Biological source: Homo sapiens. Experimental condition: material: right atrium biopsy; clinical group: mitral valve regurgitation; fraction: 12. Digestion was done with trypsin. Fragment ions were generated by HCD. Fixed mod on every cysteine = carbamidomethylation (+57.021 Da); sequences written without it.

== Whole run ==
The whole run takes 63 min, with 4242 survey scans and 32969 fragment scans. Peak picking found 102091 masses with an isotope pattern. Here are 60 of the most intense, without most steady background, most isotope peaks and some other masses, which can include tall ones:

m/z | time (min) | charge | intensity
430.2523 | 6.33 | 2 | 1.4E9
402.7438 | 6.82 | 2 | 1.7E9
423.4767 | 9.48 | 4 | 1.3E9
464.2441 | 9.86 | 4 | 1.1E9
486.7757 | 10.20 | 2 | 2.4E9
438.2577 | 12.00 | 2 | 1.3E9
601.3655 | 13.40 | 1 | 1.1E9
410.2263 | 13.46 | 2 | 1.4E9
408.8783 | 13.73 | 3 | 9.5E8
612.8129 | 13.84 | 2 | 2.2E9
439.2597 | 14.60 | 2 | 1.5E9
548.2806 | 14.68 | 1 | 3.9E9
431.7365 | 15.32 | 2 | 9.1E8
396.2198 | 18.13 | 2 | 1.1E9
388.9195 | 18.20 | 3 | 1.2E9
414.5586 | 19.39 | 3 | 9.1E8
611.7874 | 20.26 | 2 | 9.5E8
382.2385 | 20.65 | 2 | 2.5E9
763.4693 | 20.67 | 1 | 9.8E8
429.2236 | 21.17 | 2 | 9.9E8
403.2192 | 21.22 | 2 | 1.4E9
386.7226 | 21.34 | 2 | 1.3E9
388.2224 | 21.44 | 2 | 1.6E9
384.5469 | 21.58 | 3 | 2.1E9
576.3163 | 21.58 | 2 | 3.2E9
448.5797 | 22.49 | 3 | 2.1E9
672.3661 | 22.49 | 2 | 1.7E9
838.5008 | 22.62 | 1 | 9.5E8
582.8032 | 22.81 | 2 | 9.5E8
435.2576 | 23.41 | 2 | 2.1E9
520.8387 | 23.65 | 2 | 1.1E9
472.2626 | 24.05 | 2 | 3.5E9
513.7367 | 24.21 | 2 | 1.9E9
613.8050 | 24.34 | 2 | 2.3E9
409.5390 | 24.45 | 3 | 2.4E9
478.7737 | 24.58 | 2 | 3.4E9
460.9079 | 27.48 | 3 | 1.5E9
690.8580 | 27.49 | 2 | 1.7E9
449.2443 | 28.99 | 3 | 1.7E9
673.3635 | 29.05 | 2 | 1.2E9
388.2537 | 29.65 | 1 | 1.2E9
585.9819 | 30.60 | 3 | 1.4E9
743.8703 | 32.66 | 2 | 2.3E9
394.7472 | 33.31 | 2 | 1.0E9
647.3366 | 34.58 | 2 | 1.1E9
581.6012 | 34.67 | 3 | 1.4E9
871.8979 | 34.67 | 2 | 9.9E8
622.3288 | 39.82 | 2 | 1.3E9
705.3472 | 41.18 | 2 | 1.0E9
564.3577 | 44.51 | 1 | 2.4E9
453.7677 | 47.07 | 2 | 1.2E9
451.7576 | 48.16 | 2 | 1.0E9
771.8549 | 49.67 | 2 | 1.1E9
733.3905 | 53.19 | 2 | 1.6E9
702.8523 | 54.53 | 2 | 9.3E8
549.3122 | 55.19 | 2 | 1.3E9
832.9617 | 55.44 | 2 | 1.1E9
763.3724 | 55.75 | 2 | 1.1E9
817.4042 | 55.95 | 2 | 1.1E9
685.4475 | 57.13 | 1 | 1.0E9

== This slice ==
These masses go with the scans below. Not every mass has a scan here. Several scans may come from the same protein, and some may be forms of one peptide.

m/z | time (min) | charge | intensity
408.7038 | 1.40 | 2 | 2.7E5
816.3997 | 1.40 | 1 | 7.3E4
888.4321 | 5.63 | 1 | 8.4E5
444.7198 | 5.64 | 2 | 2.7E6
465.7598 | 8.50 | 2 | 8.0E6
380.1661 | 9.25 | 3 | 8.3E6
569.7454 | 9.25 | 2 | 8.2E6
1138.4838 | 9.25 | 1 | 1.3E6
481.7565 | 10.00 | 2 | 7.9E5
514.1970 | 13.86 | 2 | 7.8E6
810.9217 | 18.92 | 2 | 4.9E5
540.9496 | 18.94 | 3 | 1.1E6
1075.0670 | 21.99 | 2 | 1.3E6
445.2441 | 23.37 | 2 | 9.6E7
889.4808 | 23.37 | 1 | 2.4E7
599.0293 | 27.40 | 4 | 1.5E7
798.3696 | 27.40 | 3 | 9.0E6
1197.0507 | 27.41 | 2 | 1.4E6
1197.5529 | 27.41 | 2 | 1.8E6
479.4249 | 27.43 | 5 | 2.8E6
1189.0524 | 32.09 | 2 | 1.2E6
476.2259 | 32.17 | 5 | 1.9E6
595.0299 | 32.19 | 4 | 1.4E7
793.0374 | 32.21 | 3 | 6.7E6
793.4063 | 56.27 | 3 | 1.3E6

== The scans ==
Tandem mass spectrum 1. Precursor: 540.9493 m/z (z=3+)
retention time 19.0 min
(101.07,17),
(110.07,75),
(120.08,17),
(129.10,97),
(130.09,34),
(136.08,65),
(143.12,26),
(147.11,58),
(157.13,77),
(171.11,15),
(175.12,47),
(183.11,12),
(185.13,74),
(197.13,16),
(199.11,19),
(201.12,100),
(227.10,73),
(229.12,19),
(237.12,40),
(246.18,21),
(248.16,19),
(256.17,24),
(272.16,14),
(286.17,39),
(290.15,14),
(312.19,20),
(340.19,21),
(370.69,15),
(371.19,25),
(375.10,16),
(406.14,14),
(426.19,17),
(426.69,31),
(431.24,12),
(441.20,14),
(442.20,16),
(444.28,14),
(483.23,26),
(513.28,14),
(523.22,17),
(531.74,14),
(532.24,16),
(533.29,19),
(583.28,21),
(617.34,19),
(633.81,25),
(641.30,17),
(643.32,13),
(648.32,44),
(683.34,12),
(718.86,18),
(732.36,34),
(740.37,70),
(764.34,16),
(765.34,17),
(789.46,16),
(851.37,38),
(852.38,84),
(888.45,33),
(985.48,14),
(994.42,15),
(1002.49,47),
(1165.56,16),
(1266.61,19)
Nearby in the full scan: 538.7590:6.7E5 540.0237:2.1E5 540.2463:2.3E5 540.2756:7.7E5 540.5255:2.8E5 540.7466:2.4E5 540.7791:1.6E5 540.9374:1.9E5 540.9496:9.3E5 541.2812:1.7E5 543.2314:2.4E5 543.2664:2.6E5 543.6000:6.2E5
Peaks accounted for:
y(1)-H2O	129.10
a(2)	157.13
b(2)	185.13
immonium Y	136.08
y(1)	147.11
y(9)	1002.49
y(1)-NH3	130.09
y(6)	732.36
y(8)	888.45
y(11)++	633.81
b(3)	256.17
y(10)++	583.28
y(5)	617.34
y(11)	1266.61
y(13)++	718.86
y(10)	1165.56
y(9)-NH3	985.48
internal-AVT	272.16
y(12)++	683.34
Ranking:
1. LAAVTYNGVDNNKNK (99%)
Source protein: Septin-7 (SEPTIN7, Q16181)

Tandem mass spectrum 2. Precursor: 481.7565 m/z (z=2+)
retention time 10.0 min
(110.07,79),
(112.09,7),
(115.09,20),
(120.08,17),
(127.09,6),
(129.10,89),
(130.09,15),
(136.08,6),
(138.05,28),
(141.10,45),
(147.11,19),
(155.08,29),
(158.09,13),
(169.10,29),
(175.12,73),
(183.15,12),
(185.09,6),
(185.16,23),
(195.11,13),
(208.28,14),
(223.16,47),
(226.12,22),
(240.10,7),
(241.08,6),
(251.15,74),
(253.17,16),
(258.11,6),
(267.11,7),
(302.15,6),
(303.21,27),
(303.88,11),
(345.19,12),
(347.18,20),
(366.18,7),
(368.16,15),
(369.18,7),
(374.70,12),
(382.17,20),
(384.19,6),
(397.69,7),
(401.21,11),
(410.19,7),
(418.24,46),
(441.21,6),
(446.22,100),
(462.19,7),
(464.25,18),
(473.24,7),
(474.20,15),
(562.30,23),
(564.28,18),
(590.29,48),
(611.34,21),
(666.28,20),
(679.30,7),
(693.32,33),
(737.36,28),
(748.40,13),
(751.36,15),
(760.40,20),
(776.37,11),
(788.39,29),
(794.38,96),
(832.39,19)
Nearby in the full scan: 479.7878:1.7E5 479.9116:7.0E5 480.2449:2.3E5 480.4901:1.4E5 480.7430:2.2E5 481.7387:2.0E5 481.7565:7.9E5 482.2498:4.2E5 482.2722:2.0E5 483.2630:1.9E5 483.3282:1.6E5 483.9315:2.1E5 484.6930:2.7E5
Peaks accounted for:
y(1)	175.12
y(5)	693.32
b(6)	788.39
b(4)	562.30
a(6)	760.40
y(6)-NH3	832.39
y(4)	564.28
b(2)-NH3	253.17
y(1)-NH3	158.09
y(3)	401.21
immonium R-NH3	112.09
precursor-NH3++	473.24
immonium Y	136.08
y(3)-NH3	384.19
Ranking:
1. IREYPER (95%)
Source protein: YLP motif-containing protein 1 (YLPM1, P49750)

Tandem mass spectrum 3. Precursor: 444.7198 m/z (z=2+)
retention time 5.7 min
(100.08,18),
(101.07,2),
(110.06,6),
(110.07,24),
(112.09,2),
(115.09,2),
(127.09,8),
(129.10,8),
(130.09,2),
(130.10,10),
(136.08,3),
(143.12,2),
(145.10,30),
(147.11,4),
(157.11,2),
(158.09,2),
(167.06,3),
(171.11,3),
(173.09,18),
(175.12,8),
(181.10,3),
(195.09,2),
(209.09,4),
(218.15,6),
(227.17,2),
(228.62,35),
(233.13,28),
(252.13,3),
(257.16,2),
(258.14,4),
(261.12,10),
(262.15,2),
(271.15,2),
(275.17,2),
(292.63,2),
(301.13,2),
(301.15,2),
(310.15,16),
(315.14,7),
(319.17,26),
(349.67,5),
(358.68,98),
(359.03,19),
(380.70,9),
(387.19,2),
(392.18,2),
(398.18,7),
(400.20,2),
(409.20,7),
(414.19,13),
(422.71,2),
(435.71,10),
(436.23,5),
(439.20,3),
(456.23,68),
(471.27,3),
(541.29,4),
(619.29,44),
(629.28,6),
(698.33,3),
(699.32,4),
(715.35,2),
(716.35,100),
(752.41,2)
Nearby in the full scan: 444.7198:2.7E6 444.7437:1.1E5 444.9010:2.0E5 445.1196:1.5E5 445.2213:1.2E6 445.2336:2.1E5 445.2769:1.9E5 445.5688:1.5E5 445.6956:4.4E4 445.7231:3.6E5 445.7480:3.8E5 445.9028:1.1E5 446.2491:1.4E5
Peaks accounted for:
y(6)	716.35
y(6)++	358.68
y(4)	456.23
y(5)	619.29
y(4)++	228.62
a(2)	145.10
internal-PY-CO	233.13
y(3)	319.17
immonium H	110.07
b(2)	173.09
y(5)++	310.15
precursor-H2O++	435.71
internal-PY	261.12
y(1)	175.12
y(7)++	409.20
internal-PYH	398.18
y(6)-H2O++	349.67
y(6)-NH3	699.32
y(6)-H2O	698.33
immonium Y	136.08
y(4)-NH3	439.20
b(3)-H2O	252.13
y(5)-H2O++	301.15
immonium R-NH3	112.09
y(1)-NH3	158.09
internal-YH	301.13
y(2)	262.15
y(1)-H2O	157.11
y(7)-H2O++	400.20
internal-HG	195.09
Ranking:
1. ATPYHGSR (99%)
Source protein: NADH dehydrogenase (ubiquinone) complex I, assembly factor 6 (NDUFAF6, Q330K2)

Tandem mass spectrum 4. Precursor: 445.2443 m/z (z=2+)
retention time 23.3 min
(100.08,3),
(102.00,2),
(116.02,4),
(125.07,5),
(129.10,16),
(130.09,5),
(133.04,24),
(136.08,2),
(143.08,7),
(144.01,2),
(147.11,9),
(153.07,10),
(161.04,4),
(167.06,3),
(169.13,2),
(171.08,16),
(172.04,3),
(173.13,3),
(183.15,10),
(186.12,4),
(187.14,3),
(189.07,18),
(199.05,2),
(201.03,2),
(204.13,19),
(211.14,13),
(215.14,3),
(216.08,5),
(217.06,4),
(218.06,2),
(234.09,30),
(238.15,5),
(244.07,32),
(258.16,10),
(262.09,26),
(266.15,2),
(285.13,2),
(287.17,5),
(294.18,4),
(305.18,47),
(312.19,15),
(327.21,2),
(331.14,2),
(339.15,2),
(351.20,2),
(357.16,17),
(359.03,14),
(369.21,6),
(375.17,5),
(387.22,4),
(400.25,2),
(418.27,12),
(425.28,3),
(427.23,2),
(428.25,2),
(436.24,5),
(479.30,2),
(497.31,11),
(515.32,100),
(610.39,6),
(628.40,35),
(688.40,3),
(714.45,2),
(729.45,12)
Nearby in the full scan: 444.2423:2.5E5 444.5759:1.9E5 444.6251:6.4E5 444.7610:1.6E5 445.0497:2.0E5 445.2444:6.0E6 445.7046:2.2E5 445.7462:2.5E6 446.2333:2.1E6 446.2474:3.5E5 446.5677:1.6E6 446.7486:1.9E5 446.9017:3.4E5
Peaks accounted for:
y(5)	515.32
y(3)	305.18
y(6)	628.40
b(2)-H2O	244.07
a(2)	234.09
b(2)	262.09
a(1)	133.04
y(2)	204.13
b(3)-H2O	357.16
y(1)-H2O	129.10
internal-TLP	312.19
internal-LP	211.14
y(4)	418.27
y(7)	729.45
y(5)-H2O	497.31
y(5)++	258.16
internal-LP-CO	183.15
y(1)	147.11
y(6)-H2O	610.39
internal-PLTG	369.21
b(3)	375.17
y(1)-NH3	130.09
y(3)-H2O	287.17
precursor-H2O++	436.24
y(2)-H2O	186.12
internal-TLP-H2O	294.18
internal-TL-CO	187.14
internal-TLPL	425.28
internal-TL	215.14
y(4)-H2O	400.25
Ranking:
1. CTLPLTGK (99%)
Source protein: Succinyl-CoA:3-ketoacid coenzyme A transferase 1, mitochondrial (OXCT1, P55809)

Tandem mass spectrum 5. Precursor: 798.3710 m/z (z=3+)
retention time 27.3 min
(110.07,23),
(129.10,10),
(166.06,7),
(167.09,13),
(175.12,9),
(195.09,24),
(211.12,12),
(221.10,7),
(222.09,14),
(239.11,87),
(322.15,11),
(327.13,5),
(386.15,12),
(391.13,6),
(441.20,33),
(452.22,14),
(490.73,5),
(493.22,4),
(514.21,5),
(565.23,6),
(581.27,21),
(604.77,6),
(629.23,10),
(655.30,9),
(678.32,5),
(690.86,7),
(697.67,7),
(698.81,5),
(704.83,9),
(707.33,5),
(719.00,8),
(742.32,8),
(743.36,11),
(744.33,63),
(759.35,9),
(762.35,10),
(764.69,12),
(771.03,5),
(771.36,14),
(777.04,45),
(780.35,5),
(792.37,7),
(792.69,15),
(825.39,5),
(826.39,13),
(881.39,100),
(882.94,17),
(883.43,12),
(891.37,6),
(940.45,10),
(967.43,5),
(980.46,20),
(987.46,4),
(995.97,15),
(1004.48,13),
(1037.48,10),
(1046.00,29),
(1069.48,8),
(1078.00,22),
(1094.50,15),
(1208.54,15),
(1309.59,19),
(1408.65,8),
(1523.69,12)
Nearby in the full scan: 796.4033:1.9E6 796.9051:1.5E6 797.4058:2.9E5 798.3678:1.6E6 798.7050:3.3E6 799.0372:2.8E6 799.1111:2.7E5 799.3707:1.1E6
Peaks accounted for:
y(6)	881.39
b(2)	239.11
y(5)	744.33
precursor-CH4SO+++	777.04
y(6)++	441.20
y(17)-CH4SO++	1046.00
immonium H	110.07
y(17)++	1078.00
y(4)	581.27
y(7)	980.46
y(10)	1309.59
y(14)++	882.94
precursor-NH3+++	792.69
y(16)-NH3++	995.97
y(8)	1094.50
y(9)	1208.54
y(3)	452.22
y(13)++	826.39
y(16)++	1004.48
a(2)	211.12
y(18)+++	764.69
b(3)	386.15
y(12)	1523.69
b(3)-CH4SO	322.15
y(15)++	940.45
y(12)++	762.35
b(5)	629.23
y(11)++	704.83
y(10)++	655.30
y(1)	175.12
b(6)	742.32
y(17)+++	719.00
y(11)	1408.65
y(17)-NH3++	1069.48
b(2)-H2O	221.10
precursor-H2O+++	792.37
internal-M[+15.9949]QD	391.13
b(5)-CH4SO	565.23
y(9)++	604.77
b(12)++	707.33
b(8)-H2O	967.43
b(12)-NH3++	698.81
y(7)++	490.73
b(6)-CH4SO	678.32
b(4)	514.21
b(14)++	825.39
b(8)++	493.22
Ranking:
1. THM[+15.9949]QDLKDVTNNVHYENYR (99%)
Source protein: Septin-7 (SEPTIN7, Q16181)

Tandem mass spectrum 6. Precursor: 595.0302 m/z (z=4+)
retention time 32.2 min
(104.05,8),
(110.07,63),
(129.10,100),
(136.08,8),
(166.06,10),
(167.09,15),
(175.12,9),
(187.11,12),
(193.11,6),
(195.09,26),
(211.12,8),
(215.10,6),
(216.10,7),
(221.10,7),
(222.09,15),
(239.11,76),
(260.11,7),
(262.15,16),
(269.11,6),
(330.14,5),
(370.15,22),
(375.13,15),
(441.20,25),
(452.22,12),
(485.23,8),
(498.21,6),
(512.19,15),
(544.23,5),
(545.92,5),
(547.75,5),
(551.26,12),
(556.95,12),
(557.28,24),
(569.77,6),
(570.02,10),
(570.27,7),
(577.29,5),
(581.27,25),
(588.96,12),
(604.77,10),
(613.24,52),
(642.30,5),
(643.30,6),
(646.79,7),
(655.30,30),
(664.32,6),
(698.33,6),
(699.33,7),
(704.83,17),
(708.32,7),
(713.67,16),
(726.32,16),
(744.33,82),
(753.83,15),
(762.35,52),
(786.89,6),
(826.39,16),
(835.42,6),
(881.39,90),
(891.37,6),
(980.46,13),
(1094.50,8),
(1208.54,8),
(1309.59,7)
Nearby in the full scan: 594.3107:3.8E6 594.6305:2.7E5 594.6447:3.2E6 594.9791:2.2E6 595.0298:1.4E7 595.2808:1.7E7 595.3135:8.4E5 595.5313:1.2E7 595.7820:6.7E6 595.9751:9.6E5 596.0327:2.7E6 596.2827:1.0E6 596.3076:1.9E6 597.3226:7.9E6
Relative to scan 5, the neutral mass is about 16.00 Da lighter. The peaks in common include that scan's y(8), y(9), y(9)++, y(10), y(10)++, y(11)++, y(12)++ and y(13)++. Moved by the same mass, divided by the ion's charge: scan 5's b(3) to 370.15, b(4) to 498.21, b(5) to 613.24, b(6) to 726.32, b(8)++ to 485.23.
Peaks accounted for:
y(6)	881.39
y(5)	744.33
b(2)	239.11
immonium H	110.07
b(5)	613.24
y(12)++	762.35
y(10)++	655.30
y(4)	581.27
y(6)++	441.20
b(3)	370.15
y(11)++	704.83
y(17)+++	713.67
y(13)++	826.39
b(6)	726.32
internal-HMQD	512.19
internal-MQD	375.13
y(12)-NH3++	753.83
y(7)	980.46
internal-DV-CO	187.11
y(13)+++	551.26
y(14)+++	588.96
y(3)	452.22
y(9)++	604.77
y(18)++++ iso1	570.02
y(1)	175.12
a(2)	211.12
y(8)	1094.50
b(8)++	485.23
immonium Y	136.08
immonium M	104.05
y(9)	1208.54
b(12)++	699.33
internal-MQ	260.11
internal-TN	216.10
b(6)-H2O	708.32
y(18)++++ iso2	570.27
y(10)-NH3++	646.79
y(10)	1309.59
b(2)-H2O	221.10
internal-DV	215.10
a(6)	698.33
internal-HM	269.11
b(4)	498.21
y(18)++++	569.77
internal-TNN	330.14
b(11)++	642.30
y(8)++	547.75
Ranking:
1. THMQDLKDVTNNVHYENYR (99%)
Source protein: Septin-7 (SEPTIN7, Q16181)

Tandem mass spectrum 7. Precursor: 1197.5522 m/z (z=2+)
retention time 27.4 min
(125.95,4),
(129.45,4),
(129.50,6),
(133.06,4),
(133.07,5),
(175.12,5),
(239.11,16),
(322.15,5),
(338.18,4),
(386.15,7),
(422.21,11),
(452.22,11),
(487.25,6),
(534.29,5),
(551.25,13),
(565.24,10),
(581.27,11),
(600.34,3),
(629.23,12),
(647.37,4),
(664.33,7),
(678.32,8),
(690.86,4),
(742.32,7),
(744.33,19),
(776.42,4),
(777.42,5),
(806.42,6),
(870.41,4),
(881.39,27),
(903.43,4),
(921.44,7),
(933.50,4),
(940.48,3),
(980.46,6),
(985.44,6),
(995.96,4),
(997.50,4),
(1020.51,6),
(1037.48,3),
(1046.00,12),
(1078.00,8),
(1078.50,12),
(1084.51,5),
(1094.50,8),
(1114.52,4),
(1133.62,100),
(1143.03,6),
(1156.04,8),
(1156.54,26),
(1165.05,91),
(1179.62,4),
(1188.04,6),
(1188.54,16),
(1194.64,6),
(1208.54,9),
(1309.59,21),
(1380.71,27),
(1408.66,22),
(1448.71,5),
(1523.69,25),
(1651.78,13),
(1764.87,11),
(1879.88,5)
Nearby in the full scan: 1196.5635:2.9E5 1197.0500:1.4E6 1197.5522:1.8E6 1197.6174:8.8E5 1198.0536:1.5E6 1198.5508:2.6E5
Peaks accounted for:
precursor-CH4SO++	1165.05
y(6)	881.39
y(12)	1523.69
y(11)	1408.66
y(10)	1309.59
y(5)	744.33
precursor-NH3++	1188.54
b(2)	239.11
y(13)	1651.78
y(17)++ iso1	1078.50
y(17)-CH4SO++	1046.00
b(5)	629.23
y(14)	1764.87
y(3)	452.22
y(4)	581.27
b(5)-CH4SO	565.24
y(9)	1208.54
b(6)-CH4SO	678.32
y(17)++	1078.00
y(8)	1094.50
b(6)	742.32
b(8)-CH4SO	921.44
b(3)	386.15
b(9)-CH4SO	1020.51
b(7)-CH4SO	806.42
precursor-H2O++	1188.04
b(8)	985.44
y(7)	980.46
y(1)	175.12
b(9)	1084.51
b(3)-CH4SO	322.15
b(13)-CH4SO	1448.71
y(15)	1879.88
y(16)-NH3++	995.96
b(7)	870.41
y(2)	338.18
Ranking:
1. THM[+15.9949]QDLKDVTNNVHYENYR with an M+1 precursor (99%)
Source protein: Septin-7 (SEPTIN7, Q16181)

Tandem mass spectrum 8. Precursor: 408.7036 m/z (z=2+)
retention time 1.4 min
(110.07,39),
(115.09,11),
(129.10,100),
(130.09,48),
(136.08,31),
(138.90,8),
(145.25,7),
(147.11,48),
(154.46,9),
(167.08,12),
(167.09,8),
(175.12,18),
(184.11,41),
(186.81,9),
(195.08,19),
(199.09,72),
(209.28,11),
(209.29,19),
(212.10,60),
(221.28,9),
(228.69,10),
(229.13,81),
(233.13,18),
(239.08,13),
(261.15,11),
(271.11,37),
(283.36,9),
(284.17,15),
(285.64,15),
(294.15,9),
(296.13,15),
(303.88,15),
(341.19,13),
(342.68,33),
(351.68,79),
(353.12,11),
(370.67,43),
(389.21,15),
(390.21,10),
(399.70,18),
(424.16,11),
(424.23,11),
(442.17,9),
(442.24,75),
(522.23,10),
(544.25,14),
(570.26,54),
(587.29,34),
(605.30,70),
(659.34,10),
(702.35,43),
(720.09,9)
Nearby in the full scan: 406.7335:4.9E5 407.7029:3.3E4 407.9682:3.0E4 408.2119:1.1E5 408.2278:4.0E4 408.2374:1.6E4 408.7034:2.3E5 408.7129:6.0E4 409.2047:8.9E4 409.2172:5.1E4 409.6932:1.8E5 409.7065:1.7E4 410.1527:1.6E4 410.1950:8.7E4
Peaks accounted for:
y(1)-H2O	129.10
y(6)++	351.68
y(4)	442.24
y(5)	605.30
b(2)	212.10
y(1)	147.11
y(1)-NH3	130.09
y(6)	702.35
a(2)	184.11
immonium H	110.07
y(5)-H2O	587.29
y(6)-H2O++	342.68
immonium Y	136.08
b(2)-NH3	195.08
precursor-H2O++	399.70
internal-TGH	296.13
y(2)	284.17
y(3)	341.19
y(4)-H2O	424.23
y(5)-H2O++	294.15
Ranking:
1. NPYTGHK (99%)
Source protein: Mitogen-activated protein kinase kinase kinase kinase 3 (MAP4K3, Q8IVH8) (or a close relative)

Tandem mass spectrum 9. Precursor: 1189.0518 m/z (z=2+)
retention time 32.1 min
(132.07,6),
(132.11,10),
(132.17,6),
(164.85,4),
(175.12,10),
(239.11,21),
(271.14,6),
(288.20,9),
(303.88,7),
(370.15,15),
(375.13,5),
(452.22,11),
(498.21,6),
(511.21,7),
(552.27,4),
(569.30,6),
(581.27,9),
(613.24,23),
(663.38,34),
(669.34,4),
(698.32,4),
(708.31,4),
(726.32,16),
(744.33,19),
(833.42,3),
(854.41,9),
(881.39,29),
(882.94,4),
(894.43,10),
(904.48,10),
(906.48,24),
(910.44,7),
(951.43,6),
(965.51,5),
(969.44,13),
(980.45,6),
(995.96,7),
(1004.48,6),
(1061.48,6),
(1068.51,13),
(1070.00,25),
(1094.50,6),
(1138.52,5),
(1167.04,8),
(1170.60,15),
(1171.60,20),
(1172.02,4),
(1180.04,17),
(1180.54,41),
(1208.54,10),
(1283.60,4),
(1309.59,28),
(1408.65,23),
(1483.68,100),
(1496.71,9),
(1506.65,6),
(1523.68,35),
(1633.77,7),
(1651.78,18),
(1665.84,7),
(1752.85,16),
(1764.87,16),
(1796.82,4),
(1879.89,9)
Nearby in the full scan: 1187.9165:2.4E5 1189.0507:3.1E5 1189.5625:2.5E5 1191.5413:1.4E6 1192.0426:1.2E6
Same neutral mass as scan 6, in a different charge state and at about the same time. The peaks in common include that scan's y(3), y(4), y(5), y(6), y(7), y(8), y(9) and y(10).
Peaks accounted for:
precursor-NH3++	1180.54
y(12)	1523.68
y(6)	881.39
y(10)	1309.59
y(17)++	1070.00
b(5)	613.24
y(11)	1408.65
b(2)	239.11
y(5)	744.33
y(13)	1651.78
precursor-H2O++	1180.04
y(14)	1764.87
b(6)	726.32
b(3)	370.15
b(8)	969.44
b(9)	1068.51
y(3)	452.22
y(1)	175.12
y(9)	1208.54
y(15)	1879.89
y(4)	581.27
b(13)	1496.71
b(7)	854.41
b(14)	1633.77
y(16)-NH3++	995.96
y(7)	980.45
b(8)-H2O	951.43
y(16)++	1004.48
y(8)	1094.50
y(17)-NH3++	1061.48
b(4)	498.21
y(12)-NH3	1506.65
y(18)++	1138.52
internal-MQD	375.13
b(15)	1796.82
b(11)	1283.60
b(6)-H2O	708.31
a(6)	698.32
y(14)++	882.94
Ranking:
1. THMQDLKDVTNNVHYENYR (99%)
Source protein: Septin-7 (SEPTIN7, Q16181)

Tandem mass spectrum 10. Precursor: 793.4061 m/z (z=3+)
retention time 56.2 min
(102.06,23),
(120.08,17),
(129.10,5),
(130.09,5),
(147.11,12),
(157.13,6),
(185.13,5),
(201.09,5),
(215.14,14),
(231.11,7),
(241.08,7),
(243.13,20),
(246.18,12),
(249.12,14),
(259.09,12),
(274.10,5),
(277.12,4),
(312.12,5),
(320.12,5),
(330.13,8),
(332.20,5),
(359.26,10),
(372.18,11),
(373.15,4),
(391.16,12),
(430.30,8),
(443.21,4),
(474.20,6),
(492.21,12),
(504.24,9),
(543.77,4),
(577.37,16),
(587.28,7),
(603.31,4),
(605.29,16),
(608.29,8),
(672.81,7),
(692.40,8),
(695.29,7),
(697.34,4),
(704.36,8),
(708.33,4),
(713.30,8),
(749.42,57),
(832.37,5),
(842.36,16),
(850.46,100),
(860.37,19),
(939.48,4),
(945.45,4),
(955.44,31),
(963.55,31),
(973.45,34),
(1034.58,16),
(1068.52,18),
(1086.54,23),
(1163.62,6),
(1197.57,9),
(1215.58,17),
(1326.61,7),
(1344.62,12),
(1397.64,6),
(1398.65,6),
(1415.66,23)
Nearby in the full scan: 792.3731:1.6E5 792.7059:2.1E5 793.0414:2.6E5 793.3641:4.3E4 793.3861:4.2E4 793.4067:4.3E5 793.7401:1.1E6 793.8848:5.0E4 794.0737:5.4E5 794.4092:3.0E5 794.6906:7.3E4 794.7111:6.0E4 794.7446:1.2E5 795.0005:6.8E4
Peaks accounted for:
y(8)	850.46
y(7)	749.42
b(8)	973.45
y(9)	963.55
b(8)-H2O	955.44
b(12)	1415.66
a(1)	102.06
b(9)	1086.54
internal-LE	243.13
b(7)	860.37
b(9)-H2O	1068.52
immonium F	120.08
b(10)	1215.58
b(7)-H2O	842.36
y(10)	1034.58
y(5)	577.37
a(2)	249.12
internal-IT	215.14
b(11)	1344.62
b(3)	391.16
internal-EE	259.09
y(2)	246.18
y(1)	147.11
internal-LEE	372.18
y(3)	359.26
b(10)-H2O	1197.57
b(10)++	608.29
b(6)	713.30
y(4)	430.30
internal-EEA	330.13
y(6)	692.40
internal-EE-H2O	241.08
b(6)-H2O	695.29
b(11)++	672.81
b(11)-H2O	1326.61
y(11)	1163.62
internal-AI-CO	157.13
b(12)-H2O iso1	1398.65
b(12)-H2O	1397.64
internal-EA	201.09
y(1)-NH3	130.09
internal-TGD	274.10
y(1)-H2O	129.10
internal-FAL	332.20
internal-EEA-H2O	312.12
a(7)	832.37
internal-AI	185.13
internal-GDF	320.12
b(2)	277.12
internal-LEEA	443.21
b(12)++	708.33
b(3)-H2O	373.15
a(8)	945.45
b(9)++	543.77
Ranking:
1. EFNGQHFILEEAITGDFALVK (99%)
Source protein: Succinyl-CoA:3-ketoacid coenzyme A transferase 1, mitochondrial (OXCT1, P55809)

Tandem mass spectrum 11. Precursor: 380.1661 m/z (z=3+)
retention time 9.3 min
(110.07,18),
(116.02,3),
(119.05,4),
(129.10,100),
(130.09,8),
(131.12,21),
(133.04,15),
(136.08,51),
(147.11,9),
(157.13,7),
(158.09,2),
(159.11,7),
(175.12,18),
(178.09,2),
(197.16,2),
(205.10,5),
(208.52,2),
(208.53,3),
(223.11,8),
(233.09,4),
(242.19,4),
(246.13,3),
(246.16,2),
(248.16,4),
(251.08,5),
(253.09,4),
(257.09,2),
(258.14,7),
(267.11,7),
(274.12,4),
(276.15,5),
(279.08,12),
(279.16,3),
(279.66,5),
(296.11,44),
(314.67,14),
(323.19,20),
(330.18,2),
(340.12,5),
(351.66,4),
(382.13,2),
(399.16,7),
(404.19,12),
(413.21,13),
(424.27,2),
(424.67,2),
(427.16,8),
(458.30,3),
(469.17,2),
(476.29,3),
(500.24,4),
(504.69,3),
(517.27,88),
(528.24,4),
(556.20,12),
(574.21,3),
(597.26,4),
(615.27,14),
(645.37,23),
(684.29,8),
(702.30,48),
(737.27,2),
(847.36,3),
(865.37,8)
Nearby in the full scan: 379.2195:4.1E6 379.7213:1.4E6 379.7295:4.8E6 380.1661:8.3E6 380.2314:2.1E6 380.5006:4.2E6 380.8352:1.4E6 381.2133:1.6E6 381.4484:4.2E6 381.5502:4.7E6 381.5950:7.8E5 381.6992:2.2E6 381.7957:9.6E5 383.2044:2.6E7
Peaks accounted for:
y(1)-H2O	129.10
immonium Y	136.08
y(6)	702.30
immonium H	110.07
immonium C(cam)	133.04
y(5)	615.27
y(3)	413.21
y(1)	147.11
y(7)	865.37
y(6)-H2O	684.29
internal-SSDH	427.16
y(1)-NH3	130.09
y(2)-H2O	258.14
y(2)	276.15
internal-SDH	340.12
y(4)	528.24
y(6)++	351.66
y(5)-H2O	597.26
b(2)	274.12
a(2)	246.13
y(8)-NH3++	504.69
y(7)-H2O	847.36
internal-SDHE	469.17
y(7)-NH3++	424.67
internal-DHE	382.13
Ranking:
1. LCYSSDHEK (99%)
Source protein: Glutathione S-transferase Mu 3 (GSTM3, P21266)

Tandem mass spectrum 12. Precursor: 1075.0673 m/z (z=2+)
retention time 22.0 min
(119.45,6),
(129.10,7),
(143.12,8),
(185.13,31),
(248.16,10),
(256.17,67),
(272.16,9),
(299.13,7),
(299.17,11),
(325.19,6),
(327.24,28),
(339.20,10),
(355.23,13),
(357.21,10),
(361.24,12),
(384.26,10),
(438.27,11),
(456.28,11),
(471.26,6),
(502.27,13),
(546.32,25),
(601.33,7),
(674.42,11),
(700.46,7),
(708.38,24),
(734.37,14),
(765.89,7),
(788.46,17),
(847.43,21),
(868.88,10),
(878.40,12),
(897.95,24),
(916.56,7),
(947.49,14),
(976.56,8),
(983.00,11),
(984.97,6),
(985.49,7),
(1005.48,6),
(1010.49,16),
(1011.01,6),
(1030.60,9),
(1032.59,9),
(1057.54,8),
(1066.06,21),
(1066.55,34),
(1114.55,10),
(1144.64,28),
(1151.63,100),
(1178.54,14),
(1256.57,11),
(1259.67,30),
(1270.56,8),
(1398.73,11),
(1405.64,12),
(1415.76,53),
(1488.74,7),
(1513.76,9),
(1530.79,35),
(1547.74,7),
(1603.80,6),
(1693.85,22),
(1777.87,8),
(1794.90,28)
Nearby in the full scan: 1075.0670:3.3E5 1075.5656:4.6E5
Compared with scan 1, this peptide measures about 528.29 Da heavier. The peaks in common include scan 1's b(2) and b(3). Shifted by that mass, divided by the ion's charge: that scan's y(9) to 1530.79 (y(14) here), y(10) to 1693.85 (y(15) here), y(10)++ to 847.43 (y(15)++ here), y(11) to 1794.90 (y(16) here), y(11)++ to 897.95 (y(16)++ here).
Peaks accounted for:
b(3)	256.17
y(13)	1415.76
y(14)	1530.79
precursor-NH3++	1066.55
b(2)	185.13
y(11)	1259.67
a(4)	327.24
y(16)	1794.90
y(10)	1144.64
y(5)	546.32
y(13)++	708.38
y(16)++	897.95
y(15)	1693.85
y(15)++	847.43
precursor-H2O++	1066.06
y(7)	788.46
y(17)++	947.49
b(7)	734.37
b(4)	355.23
y(3)	361.24
internal-GQL	299.17
b(5)-H2O	438.27
y(18)++	983.00
b(5)	456.28
y(6)	674.42
y(13)-NH3	1398.73
y(2)	248.16
y(14)-NH3	1513.76
y(9)	1030.60
internal-AVT	272.16
y(16)-NH3	1777.87
y(8)	916.56
b(6)-H2O	601.33
y(1)-H2O	129.10
y(14)++	765.89
b(15)	1603.80
b(10)	1005.48
Ranking:
1. LAAVTYN[+0.9840]GVDNNKNKGQLTK (99%)
Source protein: Septin-7 (SEPTIN7, Q16181)

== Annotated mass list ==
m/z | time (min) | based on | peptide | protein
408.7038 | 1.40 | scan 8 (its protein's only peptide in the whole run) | NPYTGHK | MAP4K3 (or a close relative) (rests on one peptide)
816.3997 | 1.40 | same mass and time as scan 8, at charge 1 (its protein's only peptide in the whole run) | NPYTGHK | MAP4K3 (or a close relative) (rests on one peptide)
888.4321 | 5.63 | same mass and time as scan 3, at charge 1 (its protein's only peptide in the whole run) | ATPYHGSR | NDUFAF6 (rests on one peptide)
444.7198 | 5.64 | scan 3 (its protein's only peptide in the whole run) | ATPYHGSR | NDUFAF6 (rests on one peptide)
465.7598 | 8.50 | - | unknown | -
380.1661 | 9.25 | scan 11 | LCYSSDHEK | GSTM3
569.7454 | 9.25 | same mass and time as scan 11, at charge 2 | LCYSSDHEK | GSTM3
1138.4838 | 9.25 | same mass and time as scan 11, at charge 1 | LCYSSDHEK | GSTM3
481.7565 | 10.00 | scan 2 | IREYPER | YLPM1
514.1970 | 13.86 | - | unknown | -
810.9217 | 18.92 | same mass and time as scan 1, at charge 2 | LAAVTYNGVDNNKNK | SEPTIN7
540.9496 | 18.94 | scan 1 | LAAVTYNGVDNNKNK | SEPTIN7
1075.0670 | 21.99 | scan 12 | LAAVTYN[+0.9840]GVDNNKNKGQLTK | SEPTIN7
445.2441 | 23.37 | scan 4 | CTLPLTGK | OXCT1
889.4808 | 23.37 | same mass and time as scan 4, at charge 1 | CTLPLTGK | OXCT1
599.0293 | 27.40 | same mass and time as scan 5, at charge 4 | THM[+15.9949]QDLKDVTNNVHYENYR | SEPTIN7
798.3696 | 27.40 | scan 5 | THM[+15.9949]QDLKDVTNNVHYENYR | SEPTIN7
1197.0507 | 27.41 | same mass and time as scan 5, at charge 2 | THM[+15.9949]QDLKDVTNNVHYENYR | SEPTIN7
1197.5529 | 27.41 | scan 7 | THM[+15.9949]QDLKDVTNNVHYENYR with an M+1 precursor | SEPTIN7
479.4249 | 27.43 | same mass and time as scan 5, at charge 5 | THM[+15.9949]QDLKDVTNNVHYENYR | SEPTIN7
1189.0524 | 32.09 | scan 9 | THMQDLKDVTNNVHYENYR | SEPTIN7
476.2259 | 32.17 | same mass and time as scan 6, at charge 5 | THMQDLKDVTNNVHYENYR | SEPTIN7
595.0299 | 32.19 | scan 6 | THMQDLKDVTNNVHYENYR | SEPTIN7
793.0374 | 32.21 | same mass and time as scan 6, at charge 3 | THMQDLKDVTNNVHYENYR | SEPTIN7
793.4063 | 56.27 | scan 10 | EFNGQHFILEEAITGDFALVK | OXCT1

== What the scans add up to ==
- Scans 1, 5, 6, 7, 9 and 12: 3 peptides of Septin-7 (SEPTIN7, Q16181). These scans cover residues 292-310 and 314-333 of its 437 residues.
- Scans 4 and 10: 2 peptides of Succinyl-CoA:3-ketoacid coenzyme A transferase 1, mitochondrial (OXCT1, P55809). These scans cover residues 191-211 and 456-463 of its 520 residues.